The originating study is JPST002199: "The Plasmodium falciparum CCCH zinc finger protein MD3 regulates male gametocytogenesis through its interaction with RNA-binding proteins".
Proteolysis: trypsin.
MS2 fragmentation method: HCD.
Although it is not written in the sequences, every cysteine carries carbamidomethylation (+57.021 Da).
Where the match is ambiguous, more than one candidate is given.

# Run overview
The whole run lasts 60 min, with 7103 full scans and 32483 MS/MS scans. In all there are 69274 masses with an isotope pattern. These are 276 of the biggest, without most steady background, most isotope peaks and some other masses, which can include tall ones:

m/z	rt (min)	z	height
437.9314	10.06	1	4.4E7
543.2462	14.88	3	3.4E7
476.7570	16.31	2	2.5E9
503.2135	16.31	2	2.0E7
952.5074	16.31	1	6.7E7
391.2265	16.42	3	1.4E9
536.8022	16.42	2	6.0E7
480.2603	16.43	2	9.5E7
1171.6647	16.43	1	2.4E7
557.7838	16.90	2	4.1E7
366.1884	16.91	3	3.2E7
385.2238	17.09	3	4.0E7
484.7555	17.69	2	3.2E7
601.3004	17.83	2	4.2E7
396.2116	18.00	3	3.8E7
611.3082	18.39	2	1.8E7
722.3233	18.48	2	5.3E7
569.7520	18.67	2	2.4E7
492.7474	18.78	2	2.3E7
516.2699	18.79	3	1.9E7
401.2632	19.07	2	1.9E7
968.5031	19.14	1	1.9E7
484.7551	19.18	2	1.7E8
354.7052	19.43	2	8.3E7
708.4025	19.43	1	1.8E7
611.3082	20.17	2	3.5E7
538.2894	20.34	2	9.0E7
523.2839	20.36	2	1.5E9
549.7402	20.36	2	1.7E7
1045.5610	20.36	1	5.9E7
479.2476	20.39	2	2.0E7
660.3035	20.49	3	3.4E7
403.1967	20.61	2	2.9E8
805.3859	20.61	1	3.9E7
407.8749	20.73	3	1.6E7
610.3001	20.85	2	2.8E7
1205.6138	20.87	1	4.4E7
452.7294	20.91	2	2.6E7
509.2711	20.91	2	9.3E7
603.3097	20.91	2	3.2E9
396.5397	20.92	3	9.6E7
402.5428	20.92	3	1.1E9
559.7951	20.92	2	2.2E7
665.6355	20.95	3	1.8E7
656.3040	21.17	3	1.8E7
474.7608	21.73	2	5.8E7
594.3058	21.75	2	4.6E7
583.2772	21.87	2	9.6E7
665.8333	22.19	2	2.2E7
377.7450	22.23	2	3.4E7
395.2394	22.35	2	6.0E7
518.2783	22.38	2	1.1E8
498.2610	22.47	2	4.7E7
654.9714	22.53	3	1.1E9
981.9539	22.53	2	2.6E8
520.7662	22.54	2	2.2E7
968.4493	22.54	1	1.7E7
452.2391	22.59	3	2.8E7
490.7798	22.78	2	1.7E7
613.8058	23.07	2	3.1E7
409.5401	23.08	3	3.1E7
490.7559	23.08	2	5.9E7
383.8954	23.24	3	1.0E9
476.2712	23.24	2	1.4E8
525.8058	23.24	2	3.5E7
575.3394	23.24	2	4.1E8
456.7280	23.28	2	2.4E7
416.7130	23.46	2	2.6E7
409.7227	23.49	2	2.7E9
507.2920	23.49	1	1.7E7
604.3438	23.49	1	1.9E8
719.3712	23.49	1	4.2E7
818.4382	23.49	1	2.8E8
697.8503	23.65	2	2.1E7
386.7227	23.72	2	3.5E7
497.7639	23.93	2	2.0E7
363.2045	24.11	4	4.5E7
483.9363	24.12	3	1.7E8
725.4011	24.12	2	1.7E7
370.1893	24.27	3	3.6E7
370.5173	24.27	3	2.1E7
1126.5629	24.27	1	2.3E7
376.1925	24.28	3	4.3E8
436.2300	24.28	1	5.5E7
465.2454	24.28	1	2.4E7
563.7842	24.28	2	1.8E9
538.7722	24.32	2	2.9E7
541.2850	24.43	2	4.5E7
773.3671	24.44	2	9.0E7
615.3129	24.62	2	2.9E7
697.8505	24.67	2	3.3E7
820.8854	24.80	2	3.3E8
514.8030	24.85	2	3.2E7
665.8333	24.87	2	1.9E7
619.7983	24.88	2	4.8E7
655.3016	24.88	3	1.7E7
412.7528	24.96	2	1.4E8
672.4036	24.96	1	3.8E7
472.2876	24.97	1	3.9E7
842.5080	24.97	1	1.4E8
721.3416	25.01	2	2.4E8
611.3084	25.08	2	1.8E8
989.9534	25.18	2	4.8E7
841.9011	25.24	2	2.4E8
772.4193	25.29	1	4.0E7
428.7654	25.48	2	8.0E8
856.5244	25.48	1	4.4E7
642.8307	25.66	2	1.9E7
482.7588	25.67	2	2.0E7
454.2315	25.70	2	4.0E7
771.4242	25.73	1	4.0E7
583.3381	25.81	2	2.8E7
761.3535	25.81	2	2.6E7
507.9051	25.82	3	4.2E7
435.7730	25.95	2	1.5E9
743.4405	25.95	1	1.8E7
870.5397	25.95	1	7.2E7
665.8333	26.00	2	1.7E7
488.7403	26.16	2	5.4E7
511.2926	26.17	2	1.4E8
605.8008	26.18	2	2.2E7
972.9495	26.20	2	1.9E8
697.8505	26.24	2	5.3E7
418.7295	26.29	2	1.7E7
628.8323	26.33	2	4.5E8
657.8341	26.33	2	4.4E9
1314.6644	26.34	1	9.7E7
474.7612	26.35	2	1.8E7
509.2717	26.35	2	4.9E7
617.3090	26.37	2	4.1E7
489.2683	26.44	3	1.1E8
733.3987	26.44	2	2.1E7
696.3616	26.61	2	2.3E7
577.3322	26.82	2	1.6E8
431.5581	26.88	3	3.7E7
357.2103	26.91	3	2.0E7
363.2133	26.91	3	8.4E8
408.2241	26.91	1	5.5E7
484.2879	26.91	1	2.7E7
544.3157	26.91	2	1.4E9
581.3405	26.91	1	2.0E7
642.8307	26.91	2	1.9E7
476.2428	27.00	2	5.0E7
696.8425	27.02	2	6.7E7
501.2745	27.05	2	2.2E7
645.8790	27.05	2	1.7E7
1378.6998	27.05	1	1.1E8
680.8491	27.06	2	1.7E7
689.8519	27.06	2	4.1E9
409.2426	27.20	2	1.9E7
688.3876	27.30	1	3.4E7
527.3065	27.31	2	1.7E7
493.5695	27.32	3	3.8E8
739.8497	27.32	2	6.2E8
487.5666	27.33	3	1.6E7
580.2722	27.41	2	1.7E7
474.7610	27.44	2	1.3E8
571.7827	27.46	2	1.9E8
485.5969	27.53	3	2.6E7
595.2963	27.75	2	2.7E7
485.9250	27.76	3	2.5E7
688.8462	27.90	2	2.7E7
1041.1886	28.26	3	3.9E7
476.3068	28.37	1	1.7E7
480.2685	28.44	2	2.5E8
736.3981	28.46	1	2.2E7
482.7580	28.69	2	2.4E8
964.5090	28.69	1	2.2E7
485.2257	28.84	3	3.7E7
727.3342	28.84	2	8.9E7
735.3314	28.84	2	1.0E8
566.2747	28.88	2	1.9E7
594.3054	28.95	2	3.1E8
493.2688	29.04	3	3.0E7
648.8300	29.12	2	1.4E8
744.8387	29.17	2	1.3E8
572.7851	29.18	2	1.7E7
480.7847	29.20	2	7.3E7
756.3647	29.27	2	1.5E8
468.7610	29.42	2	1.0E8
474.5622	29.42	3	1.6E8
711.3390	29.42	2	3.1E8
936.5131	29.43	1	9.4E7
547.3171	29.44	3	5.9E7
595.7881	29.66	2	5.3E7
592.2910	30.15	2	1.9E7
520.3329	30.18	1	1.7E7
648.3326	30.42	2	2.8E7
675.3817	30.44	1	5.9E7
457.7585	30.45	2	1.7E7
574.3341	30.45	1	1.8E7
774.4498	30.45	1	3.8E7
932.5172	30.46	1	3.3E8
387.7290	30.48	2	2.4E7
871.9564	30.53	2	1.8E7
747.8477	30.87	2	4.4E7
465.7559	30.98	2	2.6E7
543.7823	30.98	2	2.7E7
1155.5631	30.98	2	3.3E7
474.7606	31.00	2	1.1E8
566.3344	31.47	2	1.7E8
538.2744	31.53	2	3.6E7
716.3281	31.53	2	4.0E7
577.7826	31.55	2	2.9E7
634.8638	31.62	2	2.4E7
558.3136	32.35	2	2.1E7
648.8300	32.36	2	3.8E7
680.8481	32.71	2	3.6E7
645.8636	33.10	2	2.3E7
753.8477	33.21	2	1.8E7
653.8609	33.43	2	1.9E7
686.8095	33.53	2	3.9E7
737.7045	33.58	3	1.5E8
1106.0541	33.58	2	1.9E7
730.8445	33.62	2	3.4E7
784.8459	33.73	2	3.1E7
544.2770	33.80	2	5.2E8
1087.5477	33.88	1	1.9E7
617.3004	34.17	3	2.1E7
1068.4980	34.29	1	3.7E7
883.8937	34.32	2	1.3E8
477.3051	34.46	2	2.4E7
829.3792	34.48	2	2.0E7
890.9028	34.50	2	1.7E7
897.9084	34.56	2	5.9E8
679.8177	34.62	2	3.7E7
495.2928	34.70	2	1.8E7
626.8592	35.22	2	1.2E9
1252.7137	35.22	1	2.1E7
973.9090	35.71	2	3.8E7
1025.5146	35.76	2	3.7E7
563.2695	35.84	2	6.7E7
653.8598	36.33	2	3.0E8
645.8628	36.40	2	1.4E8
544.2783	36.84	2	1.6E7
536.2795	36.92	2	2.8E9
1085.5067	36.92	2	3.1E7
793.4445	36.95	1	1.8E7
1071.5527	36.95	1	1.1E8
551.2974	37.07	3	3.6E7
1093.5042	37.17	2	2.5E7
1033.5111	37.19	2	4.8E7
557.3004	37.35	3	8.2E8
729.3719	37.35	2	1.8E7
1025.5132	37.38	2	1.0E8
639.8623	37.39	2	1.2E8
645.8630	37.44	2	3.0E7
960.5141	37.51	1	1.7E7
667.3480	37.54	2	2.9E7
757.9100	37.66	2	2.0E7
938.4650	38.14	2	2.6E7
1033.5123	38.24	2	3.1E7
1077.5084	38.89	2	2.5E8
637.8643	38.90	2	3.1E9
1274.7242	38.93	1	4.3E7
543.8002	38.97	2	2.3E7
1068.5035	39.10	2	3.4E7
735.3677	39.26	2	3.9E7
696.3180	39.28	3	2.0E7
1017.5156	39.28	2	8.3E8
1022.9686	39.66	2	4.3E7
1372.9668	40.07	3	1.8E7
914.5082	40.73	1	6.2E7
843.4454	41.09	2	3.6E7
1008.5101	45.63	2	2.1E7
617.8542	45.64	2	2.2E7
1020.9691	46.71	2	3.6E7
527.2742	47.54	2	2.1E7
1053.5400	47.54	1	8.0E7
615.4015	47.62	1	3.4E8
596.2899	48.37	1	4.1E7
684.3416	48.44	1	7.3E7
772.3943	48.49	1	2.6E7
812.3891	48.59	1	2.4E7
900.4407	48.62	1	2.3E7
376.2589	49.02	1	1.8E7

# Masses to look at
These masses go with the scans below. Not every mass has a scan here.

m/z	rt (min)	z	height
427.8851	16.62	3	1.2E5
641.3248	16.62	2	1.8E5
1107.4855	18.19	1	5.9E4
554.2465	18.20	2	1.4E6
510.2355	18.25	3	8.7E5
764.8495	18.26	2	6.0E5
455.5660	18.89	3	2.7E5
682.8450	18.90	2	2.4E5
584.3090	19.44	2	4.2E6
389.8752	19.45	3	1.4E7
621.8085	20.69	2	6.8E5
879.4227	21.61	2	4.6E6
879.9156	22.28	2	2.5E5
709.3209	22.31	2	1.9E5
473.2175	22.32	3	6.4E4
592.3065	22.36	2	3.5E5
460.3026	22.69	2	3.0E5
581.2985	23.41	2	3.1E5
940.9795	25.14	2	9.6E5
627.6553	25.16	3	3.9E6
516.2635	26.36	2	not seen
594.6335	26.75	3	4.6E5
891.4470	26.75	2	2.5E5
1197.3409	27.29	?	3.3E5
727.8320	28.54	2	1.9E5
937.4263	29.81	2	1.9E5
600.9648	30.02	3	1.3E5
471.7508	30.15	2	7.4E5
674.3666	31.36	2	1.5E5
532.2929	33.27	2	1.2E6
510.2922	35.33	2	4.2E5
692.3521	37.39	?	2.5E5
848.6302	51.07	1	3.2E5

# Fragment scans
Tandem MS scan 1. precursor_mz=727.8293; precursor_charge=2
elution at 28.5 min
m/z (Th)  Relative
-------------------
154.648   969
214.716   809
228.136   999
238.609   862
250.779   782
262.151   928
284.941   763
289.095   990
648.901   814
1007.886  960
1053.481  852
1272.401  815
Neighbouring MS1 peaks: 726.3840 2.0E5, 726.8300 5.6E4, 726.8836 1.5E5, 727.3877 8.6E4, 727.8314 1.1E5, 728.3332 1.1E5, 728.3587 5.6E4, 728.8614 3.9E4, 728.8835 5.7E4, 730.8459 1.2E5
Potential peptides:
1. CQICQQIFDSR, probability 0.90
Peak identities: y2 (262.151); b2 (289.095); y8 (1053.481)

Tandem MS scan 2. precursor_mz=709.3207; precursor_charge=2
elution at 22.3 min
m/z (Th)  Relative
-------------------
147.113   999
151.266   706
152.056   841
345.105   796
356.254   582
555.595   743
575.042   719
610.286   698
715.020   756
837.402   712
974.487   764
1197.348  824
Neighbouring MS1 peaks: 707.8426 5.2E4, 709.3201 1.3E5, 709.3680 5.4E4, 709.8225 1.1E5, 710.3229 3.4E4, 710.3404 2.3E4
Potential peptides:
1. DDNVHNISDNFK, probability 0.90
Peak identities: y1 (147.113); b3 (345.105); y5 (610.286)

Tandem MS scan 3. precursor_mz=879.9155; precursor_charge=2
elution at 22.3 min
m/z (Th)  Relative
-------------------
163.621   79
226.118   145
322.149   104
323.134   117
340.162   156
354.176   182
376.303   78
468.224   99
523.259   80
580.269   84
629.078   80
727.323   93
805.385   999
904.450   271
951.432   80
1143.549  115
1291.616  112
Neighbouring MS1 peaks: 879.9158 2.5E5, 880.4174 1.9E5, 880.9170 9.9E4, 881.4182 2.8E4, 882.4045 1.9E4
Potential peptides:
1. NPQQMQQVPQGN(deam)NFK, probability 0.65
2. NPQQMQQVPQGNN(deam)FK, probability 0.30
Localization is not certain.
Peak identities (top candidate): internal PQ (226.118); b3-H2O (322.149); b3-NH3 (323.134); b3 (340.162); internal PQQ (354.176); b4 (468.224); y4 (523.259); y5 (580.269); b6 (727.323); y7 (805.385); y8 (904.450); y10-NH3 (1143.549); y11 (1291.616)

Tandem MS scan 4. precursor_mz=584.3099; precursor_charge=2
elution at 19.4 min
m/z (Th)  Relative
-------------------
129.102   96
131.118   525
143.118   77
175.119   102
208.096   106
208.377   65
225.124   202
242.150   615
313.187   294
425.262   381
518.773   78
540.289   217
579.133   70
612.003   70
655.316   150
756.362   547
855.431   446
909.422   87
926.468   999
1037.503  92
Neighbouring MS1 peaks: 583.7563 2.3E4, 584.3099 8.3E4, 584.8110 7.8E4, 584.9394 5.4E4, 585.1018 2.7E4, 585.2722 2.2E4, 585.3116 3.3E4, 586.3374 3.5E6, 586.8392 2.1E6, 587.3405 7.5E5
Potential peptides:
1. LQAVTDDHIR, probability 0.99
Peak identities: y1 (175.119); b2-NH3 (225.124); b2 (242.150); b3 (313.187); y3 (425.262); y4 (540.289); y5 (655.316); y6 (756.362); y7 (855.431); y8 (926.468); y9-NH3 (1037.503)

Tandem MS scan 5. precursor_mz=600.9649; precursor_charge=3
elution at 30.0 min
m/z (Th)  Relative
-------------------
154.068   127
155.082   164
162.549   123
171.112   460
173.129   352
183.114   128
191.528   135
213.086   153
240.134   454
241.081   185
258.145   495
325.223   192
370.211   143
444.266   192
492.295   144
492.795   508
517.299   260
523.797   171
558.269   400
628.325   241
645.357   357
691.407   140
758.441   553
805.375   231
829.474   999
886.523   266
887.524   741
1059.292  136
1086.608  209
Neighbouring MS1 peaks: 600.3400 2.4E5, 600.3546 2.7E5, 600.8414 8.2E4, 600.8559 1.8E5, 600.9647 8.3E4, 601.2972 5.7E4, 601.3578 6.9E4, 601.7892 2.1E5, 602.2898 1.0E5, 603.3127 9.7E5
Potential peptides: no confident match

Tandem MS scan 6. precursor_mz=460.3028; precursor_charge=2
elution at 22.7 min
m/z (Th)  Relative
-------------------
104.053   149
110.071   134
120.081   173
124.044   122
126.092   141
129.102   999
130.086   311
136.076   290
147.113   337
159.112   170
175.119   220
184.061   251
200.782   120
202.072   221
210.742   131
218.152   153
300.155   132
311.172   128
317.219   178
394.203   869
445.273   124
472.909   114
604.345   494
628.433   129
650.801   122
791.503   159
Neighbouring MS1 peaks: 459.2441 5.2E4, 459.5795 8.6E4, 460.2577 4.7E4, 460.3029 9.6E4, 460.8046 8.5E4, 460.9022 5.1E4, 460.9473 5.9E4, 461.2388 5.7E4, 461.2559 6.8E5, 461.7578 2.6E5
Potential peptides:
1. KYVVLVAK, probability 0.85
2. KYVVIVAK, probability 0.15
The I/L forms fit the peaks equally well.
Peak identities (top candidate): y1-H2O (129.102); y1-NH3 (130.086); Y immonium (136.076); y1 (147.113); y2 (218.152); y3 (317.219); y6 (628.433); y7 (791.503)

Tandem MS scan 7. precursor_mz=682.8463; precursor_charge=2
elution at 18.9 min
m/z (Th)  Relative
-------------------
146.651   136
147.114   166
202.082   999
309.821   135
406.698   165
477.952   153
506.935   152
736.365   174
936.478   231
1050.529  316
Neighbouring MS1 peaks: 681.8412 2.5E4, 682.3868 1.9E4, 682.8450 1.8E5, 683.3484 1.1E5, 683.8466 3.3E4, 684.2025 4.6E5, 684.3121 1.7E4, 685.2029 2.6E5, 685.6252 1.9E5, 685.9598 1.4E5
Potential peptides:
1. SNINSLSMENKK, probability 0.90
Peak identities: y1 (147.114); b2 (202.082); y6 (736.365); y8 (936.478); y9 (1050.529)

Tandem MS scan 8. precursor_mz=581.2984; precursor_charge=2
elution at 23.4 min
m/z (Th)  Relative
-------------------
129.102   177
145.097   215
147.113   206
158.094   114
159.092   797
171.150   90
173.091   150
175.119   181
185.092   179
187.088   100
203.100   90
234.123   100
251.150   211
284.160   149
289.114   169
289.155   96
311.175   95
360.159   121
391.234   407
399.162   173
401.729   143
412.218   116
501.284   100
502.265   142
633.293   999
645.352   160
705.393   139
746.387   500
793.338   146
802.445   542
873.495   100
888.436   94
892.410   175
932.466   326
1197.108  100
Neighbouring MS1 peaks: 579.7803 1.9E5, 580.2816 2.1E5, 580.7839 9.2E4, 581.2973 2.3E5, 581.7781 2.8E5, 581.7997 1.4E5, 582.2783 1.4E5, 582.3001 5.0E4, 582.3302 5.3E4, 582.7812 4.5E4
Potential peptides:
1. SSNAPSVQPFK, probability 0.99
Peak identities: y1-H2O (129.102); y1 (147.113); internal PSV (284.160); b3 (289.114); y3 (391.234); y7++ (401.729); internal PSVQ (412.218); y4-H2O (501.284); y4-NH3 (502.265); y6 (705.393); y7 (802.445)

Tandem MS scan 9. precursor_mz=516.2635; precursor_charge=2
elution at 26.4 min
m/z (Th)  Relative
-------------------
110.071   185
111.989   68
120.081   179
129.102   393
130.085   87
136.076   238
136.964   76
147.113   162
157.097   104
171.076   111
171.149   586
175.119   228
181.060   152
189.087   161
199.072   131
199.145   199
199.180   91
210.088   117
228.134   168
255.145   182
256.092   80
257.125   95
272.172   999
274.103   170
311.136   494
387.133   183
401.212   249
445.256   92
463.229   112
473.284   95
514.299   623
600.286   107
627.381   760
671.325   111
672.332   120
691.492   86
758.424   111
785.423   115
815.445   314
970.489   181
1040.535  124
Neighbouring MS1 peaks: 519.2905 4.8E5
Potential peptides:
1. ESGMLIEPR, probability 0.99
Peak identities: y1 (175.119); a2 (189.087); b2-H2O (199.072); y2-NH3 (255.145); b3-H2O (256.092); y2 (272.172); b3 (274.103); b4-H2O (387.133); y3 (401.212); y4 (514.299); y5 (627.381); y6 (758.424); y7 (815.445)

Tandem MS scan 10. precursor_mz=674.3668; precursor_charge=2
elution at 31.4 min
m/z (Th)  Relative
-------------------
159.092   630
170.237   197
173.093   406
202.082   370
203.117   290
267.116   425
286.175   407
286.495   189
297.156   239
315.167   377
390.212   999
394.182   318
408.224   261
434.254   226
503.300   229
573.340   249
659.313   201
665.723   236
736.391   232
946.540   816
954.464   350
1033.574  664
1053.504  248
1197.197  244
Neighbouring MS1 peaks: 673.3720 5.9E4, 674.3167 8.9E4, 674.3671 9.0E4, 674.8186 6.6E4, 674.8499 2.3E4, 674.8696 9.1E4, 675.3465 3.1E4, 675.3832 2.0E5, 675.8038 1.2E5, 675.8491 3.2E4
Potential peptides:
1. NSISPIYPTSIR, probability 0.90
Peak identities: b2 (202.082); b3-H2O (297.156); b3 (315.167); y5 (573.340); y6 (736.391); y8 (946.540); y9 (1033.574)

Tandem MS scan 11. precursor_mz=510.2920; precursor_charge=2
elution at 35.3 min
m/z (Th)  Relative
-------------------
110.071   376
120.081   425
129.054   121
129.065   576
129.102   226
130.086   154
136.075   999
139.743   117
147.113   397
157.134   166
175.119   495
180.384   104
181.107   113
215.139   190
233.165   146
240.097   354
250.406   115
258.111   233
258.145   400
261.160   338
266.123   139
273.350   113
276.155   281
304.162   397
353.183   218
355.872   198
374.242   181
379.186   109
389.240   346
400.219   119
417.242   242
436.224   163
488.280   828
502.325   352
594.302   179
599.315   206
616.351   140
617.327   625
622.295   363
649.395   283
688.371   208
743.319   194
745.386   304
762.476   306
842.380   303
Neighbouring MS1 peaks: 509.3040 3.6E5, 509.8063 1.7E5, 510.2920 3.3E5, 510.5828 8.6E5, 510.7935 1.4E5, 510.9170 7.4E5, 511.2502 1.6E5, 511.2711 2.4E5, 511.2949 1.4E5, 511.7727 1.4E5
Potential peptides:
1. EQLFLLEK, probability 0.99
Peak identities: F immonium (120.081); y1-H2O (129.102); y1-NH3 (130.086); y1 (147.113); b2-H2O (240.097); b2 (258.111); y2-H2O (258.145); y2 (276.155); b3-H2O (353.183); y3 (389.240); y4 (502.325); y5 (649.395); y6 (762.476)

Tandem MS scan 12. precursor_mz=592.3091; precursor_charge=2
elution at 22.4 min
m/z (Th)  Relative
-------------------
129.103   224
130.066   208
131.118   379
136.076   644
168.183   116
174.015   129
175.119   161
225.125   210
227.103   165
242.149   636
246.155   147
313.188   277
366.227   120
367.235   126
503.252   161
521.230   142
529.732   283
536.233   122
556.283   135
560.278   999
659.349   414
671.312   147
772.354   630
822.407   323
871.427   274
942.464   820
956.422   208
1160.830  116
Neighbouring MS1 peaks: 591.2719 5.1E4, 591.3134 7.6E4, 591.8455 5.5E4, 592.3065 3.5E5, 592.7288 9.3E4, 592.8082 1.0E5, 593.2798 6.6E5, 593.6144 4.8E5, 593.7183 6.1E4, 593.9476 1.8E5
Compared with scan 4, the neutral mass is about 16.00 Da heavier. Shared peaks include that scan's b2, b3 and y1. Moved by the same mass: that scan's y4 to 556.283, y5 to 671.312, y6 to 772.354, y7 to 871.427, y8 to 942.464.
Potential peptides:
1. LQAVTDDH(ox)IR, probability 0.70
Peak identities: y1 (175.119); b2-NH3 (225.125); b2 (242.149); b3 (313.188); y4 (556.283); y5 (671.312); y6 (772.354); y7 (871.427); y8 (942.464)

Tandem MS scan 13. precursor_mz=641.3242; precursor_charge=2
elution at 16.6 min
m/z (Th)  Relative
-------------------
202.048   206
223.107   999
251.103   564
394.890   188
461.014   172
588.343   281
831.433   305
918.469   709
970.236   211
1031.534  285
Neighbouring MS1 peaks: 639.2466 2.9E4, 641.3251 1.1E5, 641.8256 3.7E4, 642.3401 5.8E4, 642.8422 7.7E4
Potential peptides:
1. SYLSNESPTRK, probability 0.90
Peak identities: a2 (223.107); b2 (251.103); y5 (588.343); y7 (831.433); y8 (918.469); y9 (1031.534)

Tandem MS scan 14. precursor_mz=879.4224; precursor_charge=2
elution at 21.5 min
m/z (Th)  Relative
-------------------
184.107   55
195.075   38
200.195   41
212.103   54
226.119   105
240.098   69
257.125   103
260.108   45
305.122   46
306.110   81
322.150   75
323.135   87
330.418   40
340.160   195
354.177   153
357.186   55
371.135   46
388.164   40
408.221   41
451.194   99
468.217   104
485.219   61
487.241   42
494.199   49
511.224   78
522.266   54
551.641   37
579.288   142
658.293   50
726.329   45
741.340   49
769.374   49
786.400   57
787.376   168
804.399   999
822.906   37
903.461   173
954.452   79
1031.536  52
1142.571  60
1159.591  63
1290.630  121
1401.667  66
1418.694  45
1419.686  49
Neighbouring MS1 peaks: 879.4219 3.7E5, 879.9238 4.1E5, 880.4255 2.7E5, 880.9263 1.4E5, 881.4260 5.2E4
Potential peptides:
1. NPQQMQQVPQGNNFK, probability 0.99
Peak identities: a2 (184.107); b2-NH3 (195.075); b2 (212.103); internal PQ (226.119); internal QQ (257.125); internal QM (260.108); b3-H2O (322.150); b3-NH3 (323.135); b3 (340.160); internal PQQ (354.177); internal QQM (388.164); y3 (408.221); b4-NH3 (451.194); b4 (468.217); internal PQQM (485.219); internal PQGNN (511.224); y4 (522.266); y5 (579.288); internal PQGNNF (658.293); y7-NH3 (787.376); y7 (804.399); y8 (903.461); b8 (954.452); y9 (1031.536); y10-NH3 (1142.571); y10 (1159.591); y11 (1290.630); y12-NH3 (1401.667); y12 (1418.694); y12 iso1 (1419.686)

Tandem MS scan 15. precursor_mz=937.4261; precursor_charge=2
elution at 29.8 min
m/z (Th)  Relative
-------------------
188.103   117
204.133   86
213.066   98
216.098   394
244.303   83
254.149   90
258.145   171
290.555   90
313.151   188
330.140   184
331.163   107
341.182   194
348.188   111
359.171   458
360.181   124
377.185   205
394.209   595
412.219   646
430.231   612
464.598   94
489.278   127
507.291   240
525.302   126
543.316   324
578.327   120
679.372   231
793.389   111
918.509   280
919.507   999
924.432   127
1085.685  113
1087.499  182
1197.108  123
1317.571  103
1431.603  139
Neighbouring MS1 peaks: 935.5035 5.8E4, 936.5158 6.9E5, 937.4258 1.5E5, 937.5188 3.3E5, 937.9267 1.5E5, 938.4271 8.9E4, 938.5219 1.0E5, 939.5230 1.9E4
Potential peptides:
1. NTNINETYMNSMINSK, probability 0.99
Peak identities: a2 (188.103); b2 (216.098); b3 (330.140); y3-NH3 (331.163); y3 (348.188); y7 (793.389); y8 (924.432); y9 (1087.499); y11 (1317.571); y12 (1431.603)

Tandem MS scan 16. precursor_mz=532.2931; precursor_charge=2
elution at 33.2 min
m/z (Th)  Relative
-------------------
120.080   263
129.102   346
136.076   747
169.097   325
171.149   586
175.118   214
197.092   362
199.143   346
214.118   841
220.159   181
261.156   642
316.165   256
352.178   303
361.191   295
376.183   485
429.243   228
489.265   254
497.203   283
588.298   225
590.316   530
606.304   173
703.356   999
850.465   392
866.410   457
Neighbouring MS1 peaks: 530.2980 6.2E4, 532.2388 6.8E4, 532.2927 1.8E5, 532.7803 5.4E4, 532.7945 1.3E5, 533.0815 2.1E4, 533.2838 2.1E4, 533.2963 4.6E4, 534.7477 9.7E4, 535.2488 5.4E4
Potential peptides:
1. VNFLTLDNK, probability 0.99
Peak identities: F immonium (120.080); y1-H2O (129.102); b2-NH3 (197.092); b2 (214.118); y2 (261.156); b3 (361.191); y3 (376.183); y4 (489.265); y5 (590.316); y7 (850.465)

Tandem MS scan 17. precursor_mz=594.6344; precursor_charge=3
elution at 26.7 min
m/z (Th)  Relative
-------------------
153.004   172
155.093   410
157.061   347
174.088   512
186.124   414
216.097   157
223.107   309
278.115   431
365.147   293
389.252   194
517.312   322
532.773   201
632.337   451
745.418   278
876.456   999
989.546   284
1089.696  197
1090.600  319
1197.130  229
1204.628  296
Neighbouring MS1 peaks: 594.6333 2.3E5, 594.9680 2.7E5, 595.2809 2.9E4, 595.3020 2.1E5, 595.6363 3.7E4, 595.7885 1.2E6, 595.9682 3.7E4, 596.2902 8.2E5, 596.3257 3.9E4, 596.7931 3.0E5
Potential peptides:
1. NSYNVNTIMLDQNKK, probability 0.98
Peak identities: a2 (174.088); internal NT (216.097); internal YN (278.115); b3 (365.147); y3 (389.252); y4 (517.312); y5 (632.337); y6 (745.418); y7 (876.456); y8 (989.546); y9 (1090.600); y10 (1204.628)

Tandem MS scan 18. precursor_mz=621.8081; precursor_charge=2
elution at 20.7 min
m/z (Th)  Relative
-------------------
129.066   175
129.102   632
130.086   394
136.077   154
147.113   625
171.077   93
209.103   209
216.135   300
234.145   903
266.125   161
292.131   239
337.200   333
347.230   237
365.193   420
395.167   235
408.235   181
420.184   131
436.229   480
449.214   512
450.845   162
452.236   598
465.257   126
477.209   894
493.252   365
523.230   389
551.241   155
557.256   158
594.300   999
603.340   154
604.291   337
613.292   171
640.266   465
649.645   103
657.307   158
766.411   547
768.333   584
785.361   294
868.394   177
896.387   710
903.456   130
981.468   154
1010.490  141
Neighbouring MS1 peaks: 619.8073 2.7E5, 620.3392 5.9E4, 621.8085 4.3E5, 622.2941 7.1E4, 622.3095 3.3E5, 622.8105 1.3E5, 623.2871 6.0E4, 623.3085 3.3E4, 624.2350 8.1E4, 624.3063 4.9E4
Potential peptides:
1. (pyro)-QEVHYQQISK, probability 0.99
Peak identities: y1-H2O (129.102); y1-NH3 (130.086); Y immonium (136.077); y1 (147.113); y2-H2O (216.135); y2 (234.145); internal YQ (292.131); y3 (347.230); internal YQQ (420.184); a4 (449.214); y7++ (452.236); b4 (477.209); y8-NH3++ (493.252); y5 (603.340); prec-NH3++ (613.292); b5 (640.266); y6 (766.411); b6 (768.333); a7 (868.394); b7 (896.387); y7 (903.456)

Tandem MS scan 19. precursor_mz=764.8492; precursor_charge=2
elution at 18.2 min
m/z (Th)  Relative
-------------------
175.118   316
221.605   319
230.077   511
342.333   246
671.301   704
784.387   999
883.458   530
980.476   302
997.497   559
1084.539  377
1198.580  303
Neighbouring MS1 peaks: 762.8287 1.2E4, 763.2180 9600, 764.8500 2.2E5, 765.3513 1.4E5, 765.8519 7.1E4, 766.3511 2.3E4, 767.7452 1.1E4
Potential peptides:
1. DNTNSNVINNHMR, probability 0.99
Peak identities: y1 (175.118); b2 (230.077); y5 (671.301); y6 (784.387); y7 (883.458); y8-NH3 (980.476); y8 (997.497); y9 (1084.539); y10 (1198.580)

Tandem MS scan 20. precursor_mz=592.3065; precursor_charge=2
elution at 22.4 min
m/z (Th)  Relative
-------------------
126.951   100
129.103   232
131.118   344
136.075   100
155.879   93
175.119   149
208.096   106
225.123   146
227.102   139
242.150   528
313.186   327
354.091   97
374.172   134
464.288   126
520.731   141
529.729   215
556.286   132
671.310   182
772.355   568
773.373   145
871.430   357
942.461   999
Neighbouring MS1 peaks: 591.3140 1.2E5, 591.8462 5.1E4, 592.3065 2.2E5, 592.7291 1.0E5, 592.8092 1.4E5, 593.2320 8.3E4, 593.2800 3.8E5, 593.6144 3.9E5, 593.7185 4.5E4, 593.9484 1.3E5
Compared with scan 4, this peptide measures about 15.99 Da heavier. The peaks in common include that scan's b2, b3 and y1. Shifted by that mass: scan 4's y4 to 556.286, y5 to 671.310, y6 to 772.355, y7 to 871.430, y8 to 942.461.
Potential peptides:
1. LQAVTDDH(ox)IR, probability 0.70
Peak identities: y1 (175.119); b2-NH3 (225.123); b2 (242.150); b3 (313.186); y4 (556.286); y5 (671.310); y6 (772.355); y7 (871.430); y8 (942.461)

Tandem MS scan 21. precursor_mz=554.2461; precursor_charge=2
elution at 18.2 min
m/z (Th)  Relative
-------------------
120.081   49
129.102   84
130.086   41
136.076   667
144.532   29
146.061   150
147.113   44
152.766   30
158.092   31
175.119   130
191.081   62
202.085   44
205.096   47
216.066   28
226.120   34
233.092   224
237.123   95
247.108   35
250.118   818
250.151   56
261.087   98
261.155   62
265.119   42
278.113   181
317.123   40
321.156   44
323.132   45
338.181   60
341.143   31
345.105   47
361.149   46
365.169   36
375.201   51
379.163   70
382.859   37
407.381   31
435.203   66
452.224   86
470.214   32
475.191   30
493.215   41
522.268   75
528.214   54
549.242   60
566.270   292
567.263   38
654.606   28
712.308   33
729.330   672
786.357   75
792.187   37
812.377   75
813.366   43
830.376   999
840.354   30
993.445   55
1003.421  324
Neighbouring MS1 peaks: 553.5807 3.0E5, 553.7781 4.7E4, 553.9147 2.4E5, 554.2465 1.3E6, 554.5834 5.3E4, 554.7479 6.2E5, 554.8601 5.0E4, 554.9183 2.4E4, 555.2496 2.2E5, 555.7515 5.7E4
Potential peptides:
1. NYTYNNYR, probability 0.99
Peak identities: Y immonium (136.076); y1-NH3 (158.092); y1 (175.119); internal YT-CO (237.123); internal YT-H2O (247.108); a2 (250.118); b2-NH3 (261.087); internal YT (265.119); b2 (278.113); y2-NH3 (321.156); y2 (338.181); b3-H2O (361.149); y5++ (365.169); b3 (379.163); y3-NH3 (435.203); y3 (452.224); y4-NH3 (549.242); y4 (566.270); y5-NH3 (712.308); y5 (729.330); y6-H2O (812.377); y6 (830.376); y7 (993.445)

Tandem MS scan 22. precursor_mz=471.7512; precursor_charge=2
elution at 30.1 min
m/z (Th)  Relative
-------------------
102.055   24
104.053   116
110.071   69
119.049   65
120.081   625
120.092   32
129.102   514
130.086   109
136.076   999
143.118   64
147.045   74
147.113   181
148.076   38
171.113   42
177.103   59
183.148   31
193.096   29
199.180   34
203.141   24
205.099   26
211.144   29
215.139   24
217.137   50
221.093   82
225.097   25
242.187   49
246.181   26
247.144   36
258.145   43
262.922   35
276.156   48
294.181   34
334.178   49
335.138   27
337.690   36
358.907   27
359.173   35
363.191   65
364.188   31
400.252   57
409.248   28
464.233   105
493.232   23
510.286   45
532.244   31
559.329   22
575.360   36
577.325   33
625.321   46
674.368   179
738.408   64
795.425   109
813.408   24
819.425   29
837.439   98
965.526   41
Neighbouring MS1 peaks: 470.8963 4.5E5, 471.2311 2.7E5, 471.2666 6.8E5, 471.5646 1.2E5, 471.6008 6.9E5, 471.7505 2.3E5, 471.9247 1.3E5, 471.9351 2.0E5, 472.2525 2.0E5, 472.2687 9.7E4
Potential peptides:
1. FGIDTYVK, probability 0.99
Peak identities: F immonium (120.081); y1-H2O (129.102); y1-NH3 (130.086); Y immonium (136.076); internal GI-CO (143.118); y1 (147.113); internal GI (171.113); a2 (177.103); b2 (205.099); y2 (246.181); internal TYV (364.188); y3 (409.248); internal IDTY (493.232); y4 (510.286); y5 (625.321); y6 (738.408); y7 (795.425)

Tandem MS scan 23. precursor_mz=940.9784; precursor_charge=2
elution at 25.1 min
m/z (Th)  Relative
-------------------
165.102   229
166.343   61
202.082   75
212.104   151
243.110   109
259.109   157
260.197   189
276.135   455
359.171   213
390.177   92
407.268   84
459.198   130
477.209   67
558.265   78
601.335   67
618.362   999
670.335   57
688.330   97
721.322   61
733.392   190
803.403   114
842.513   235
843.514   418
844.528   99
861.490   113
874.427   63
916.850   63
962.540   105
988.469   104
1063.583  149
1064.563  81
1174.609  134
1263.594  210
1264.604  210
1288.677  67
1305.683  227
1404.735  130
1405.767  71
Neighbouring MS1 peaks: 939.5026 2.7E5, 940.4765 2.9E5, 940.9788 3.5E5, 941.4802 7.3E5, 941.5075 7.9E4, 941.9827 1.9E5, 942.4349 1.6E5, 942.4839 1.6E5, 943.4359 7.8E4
Potential peptides:
1. FQNSVNQTTKDPNFLK, probability 0.99
Peak identities: internal NS (202.082); internal PN (212.104); internal QN (243.110); b2-NH3 (259.109); y2 (260.197); b2 (276.135); internal PNF (359.171); b3 (390.177); y3 (407.268); b4-H2O (459.198); b4 (477.209); b5-H2O (558.265); y5-NH3 (601.335); y5 (618.362); y6 (733.392); y14++ (803.403); y7 (861.490); y8 (962.540); y9 (1063.583); y10-NH3 (1174.609); b11 (1263.594); b11 iso1 (1264.604); y11-NH3 (1288.677); y11 (1305.683); y12 (1404.735)

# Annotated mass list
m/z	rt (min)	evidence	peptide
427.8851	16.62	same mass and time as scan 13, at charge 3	SYLSNESPTRK
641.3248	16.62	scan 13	SYLSNESPTRK
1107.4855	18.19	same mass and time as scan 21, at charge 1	NYTYNNYR
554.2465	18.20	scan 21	NYTYNNYR
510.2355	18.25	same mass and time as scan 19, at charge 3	DNTNSNVINNHMR
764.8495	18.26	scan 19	DNTNSNVINNHMR
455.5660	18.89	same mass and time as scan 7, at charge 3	SNINSLSMENKK
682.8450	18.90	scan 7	SNINSLSMENKK
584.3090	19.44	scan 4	LQAVTDDHIR
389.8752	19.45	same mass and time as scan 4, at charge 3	LQAVTDDHIR
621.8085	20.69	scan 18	(pyro)-QEVHYQQISK
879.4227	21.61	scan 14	NPQQMQQVPQGNNFK
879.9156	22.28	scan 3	NPQQMQQVPQGN(deam)NFK (site uncertain)
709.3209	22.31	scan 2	DDNVHNISDNFK
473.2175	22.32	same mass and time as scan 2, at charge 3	DDNVHNISDNFK
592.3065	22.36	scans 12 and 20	LQAVTDDH(ox)IR (uncertain)
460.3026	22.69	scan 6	KYVVLVAK
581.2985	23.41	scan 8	SSNAPSVQPFK
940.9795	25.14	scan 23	FQNSVNQTTKDPNFLK
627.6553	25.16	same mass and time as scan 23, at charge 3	FQNSVNQTTKDPNFLK
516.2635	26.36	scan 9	ESGMLIEPR
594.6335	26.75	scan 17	NSYNVNTIMLDQNKK
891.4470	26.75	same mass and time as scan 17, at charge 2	NSYNVNTIMLDQNKK
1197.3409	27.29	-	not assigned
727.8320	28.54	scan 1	CQICQQIFDSR
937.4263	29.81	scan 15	NTNINETYMNSMINSK
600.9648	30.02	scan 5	not assigned
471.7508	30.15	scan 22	FGIDTYVK
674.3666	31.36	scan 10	NSISPIYPTSIR
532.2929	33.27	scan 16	VNFLTLDNK
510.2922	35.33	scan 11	EQLFLLEK
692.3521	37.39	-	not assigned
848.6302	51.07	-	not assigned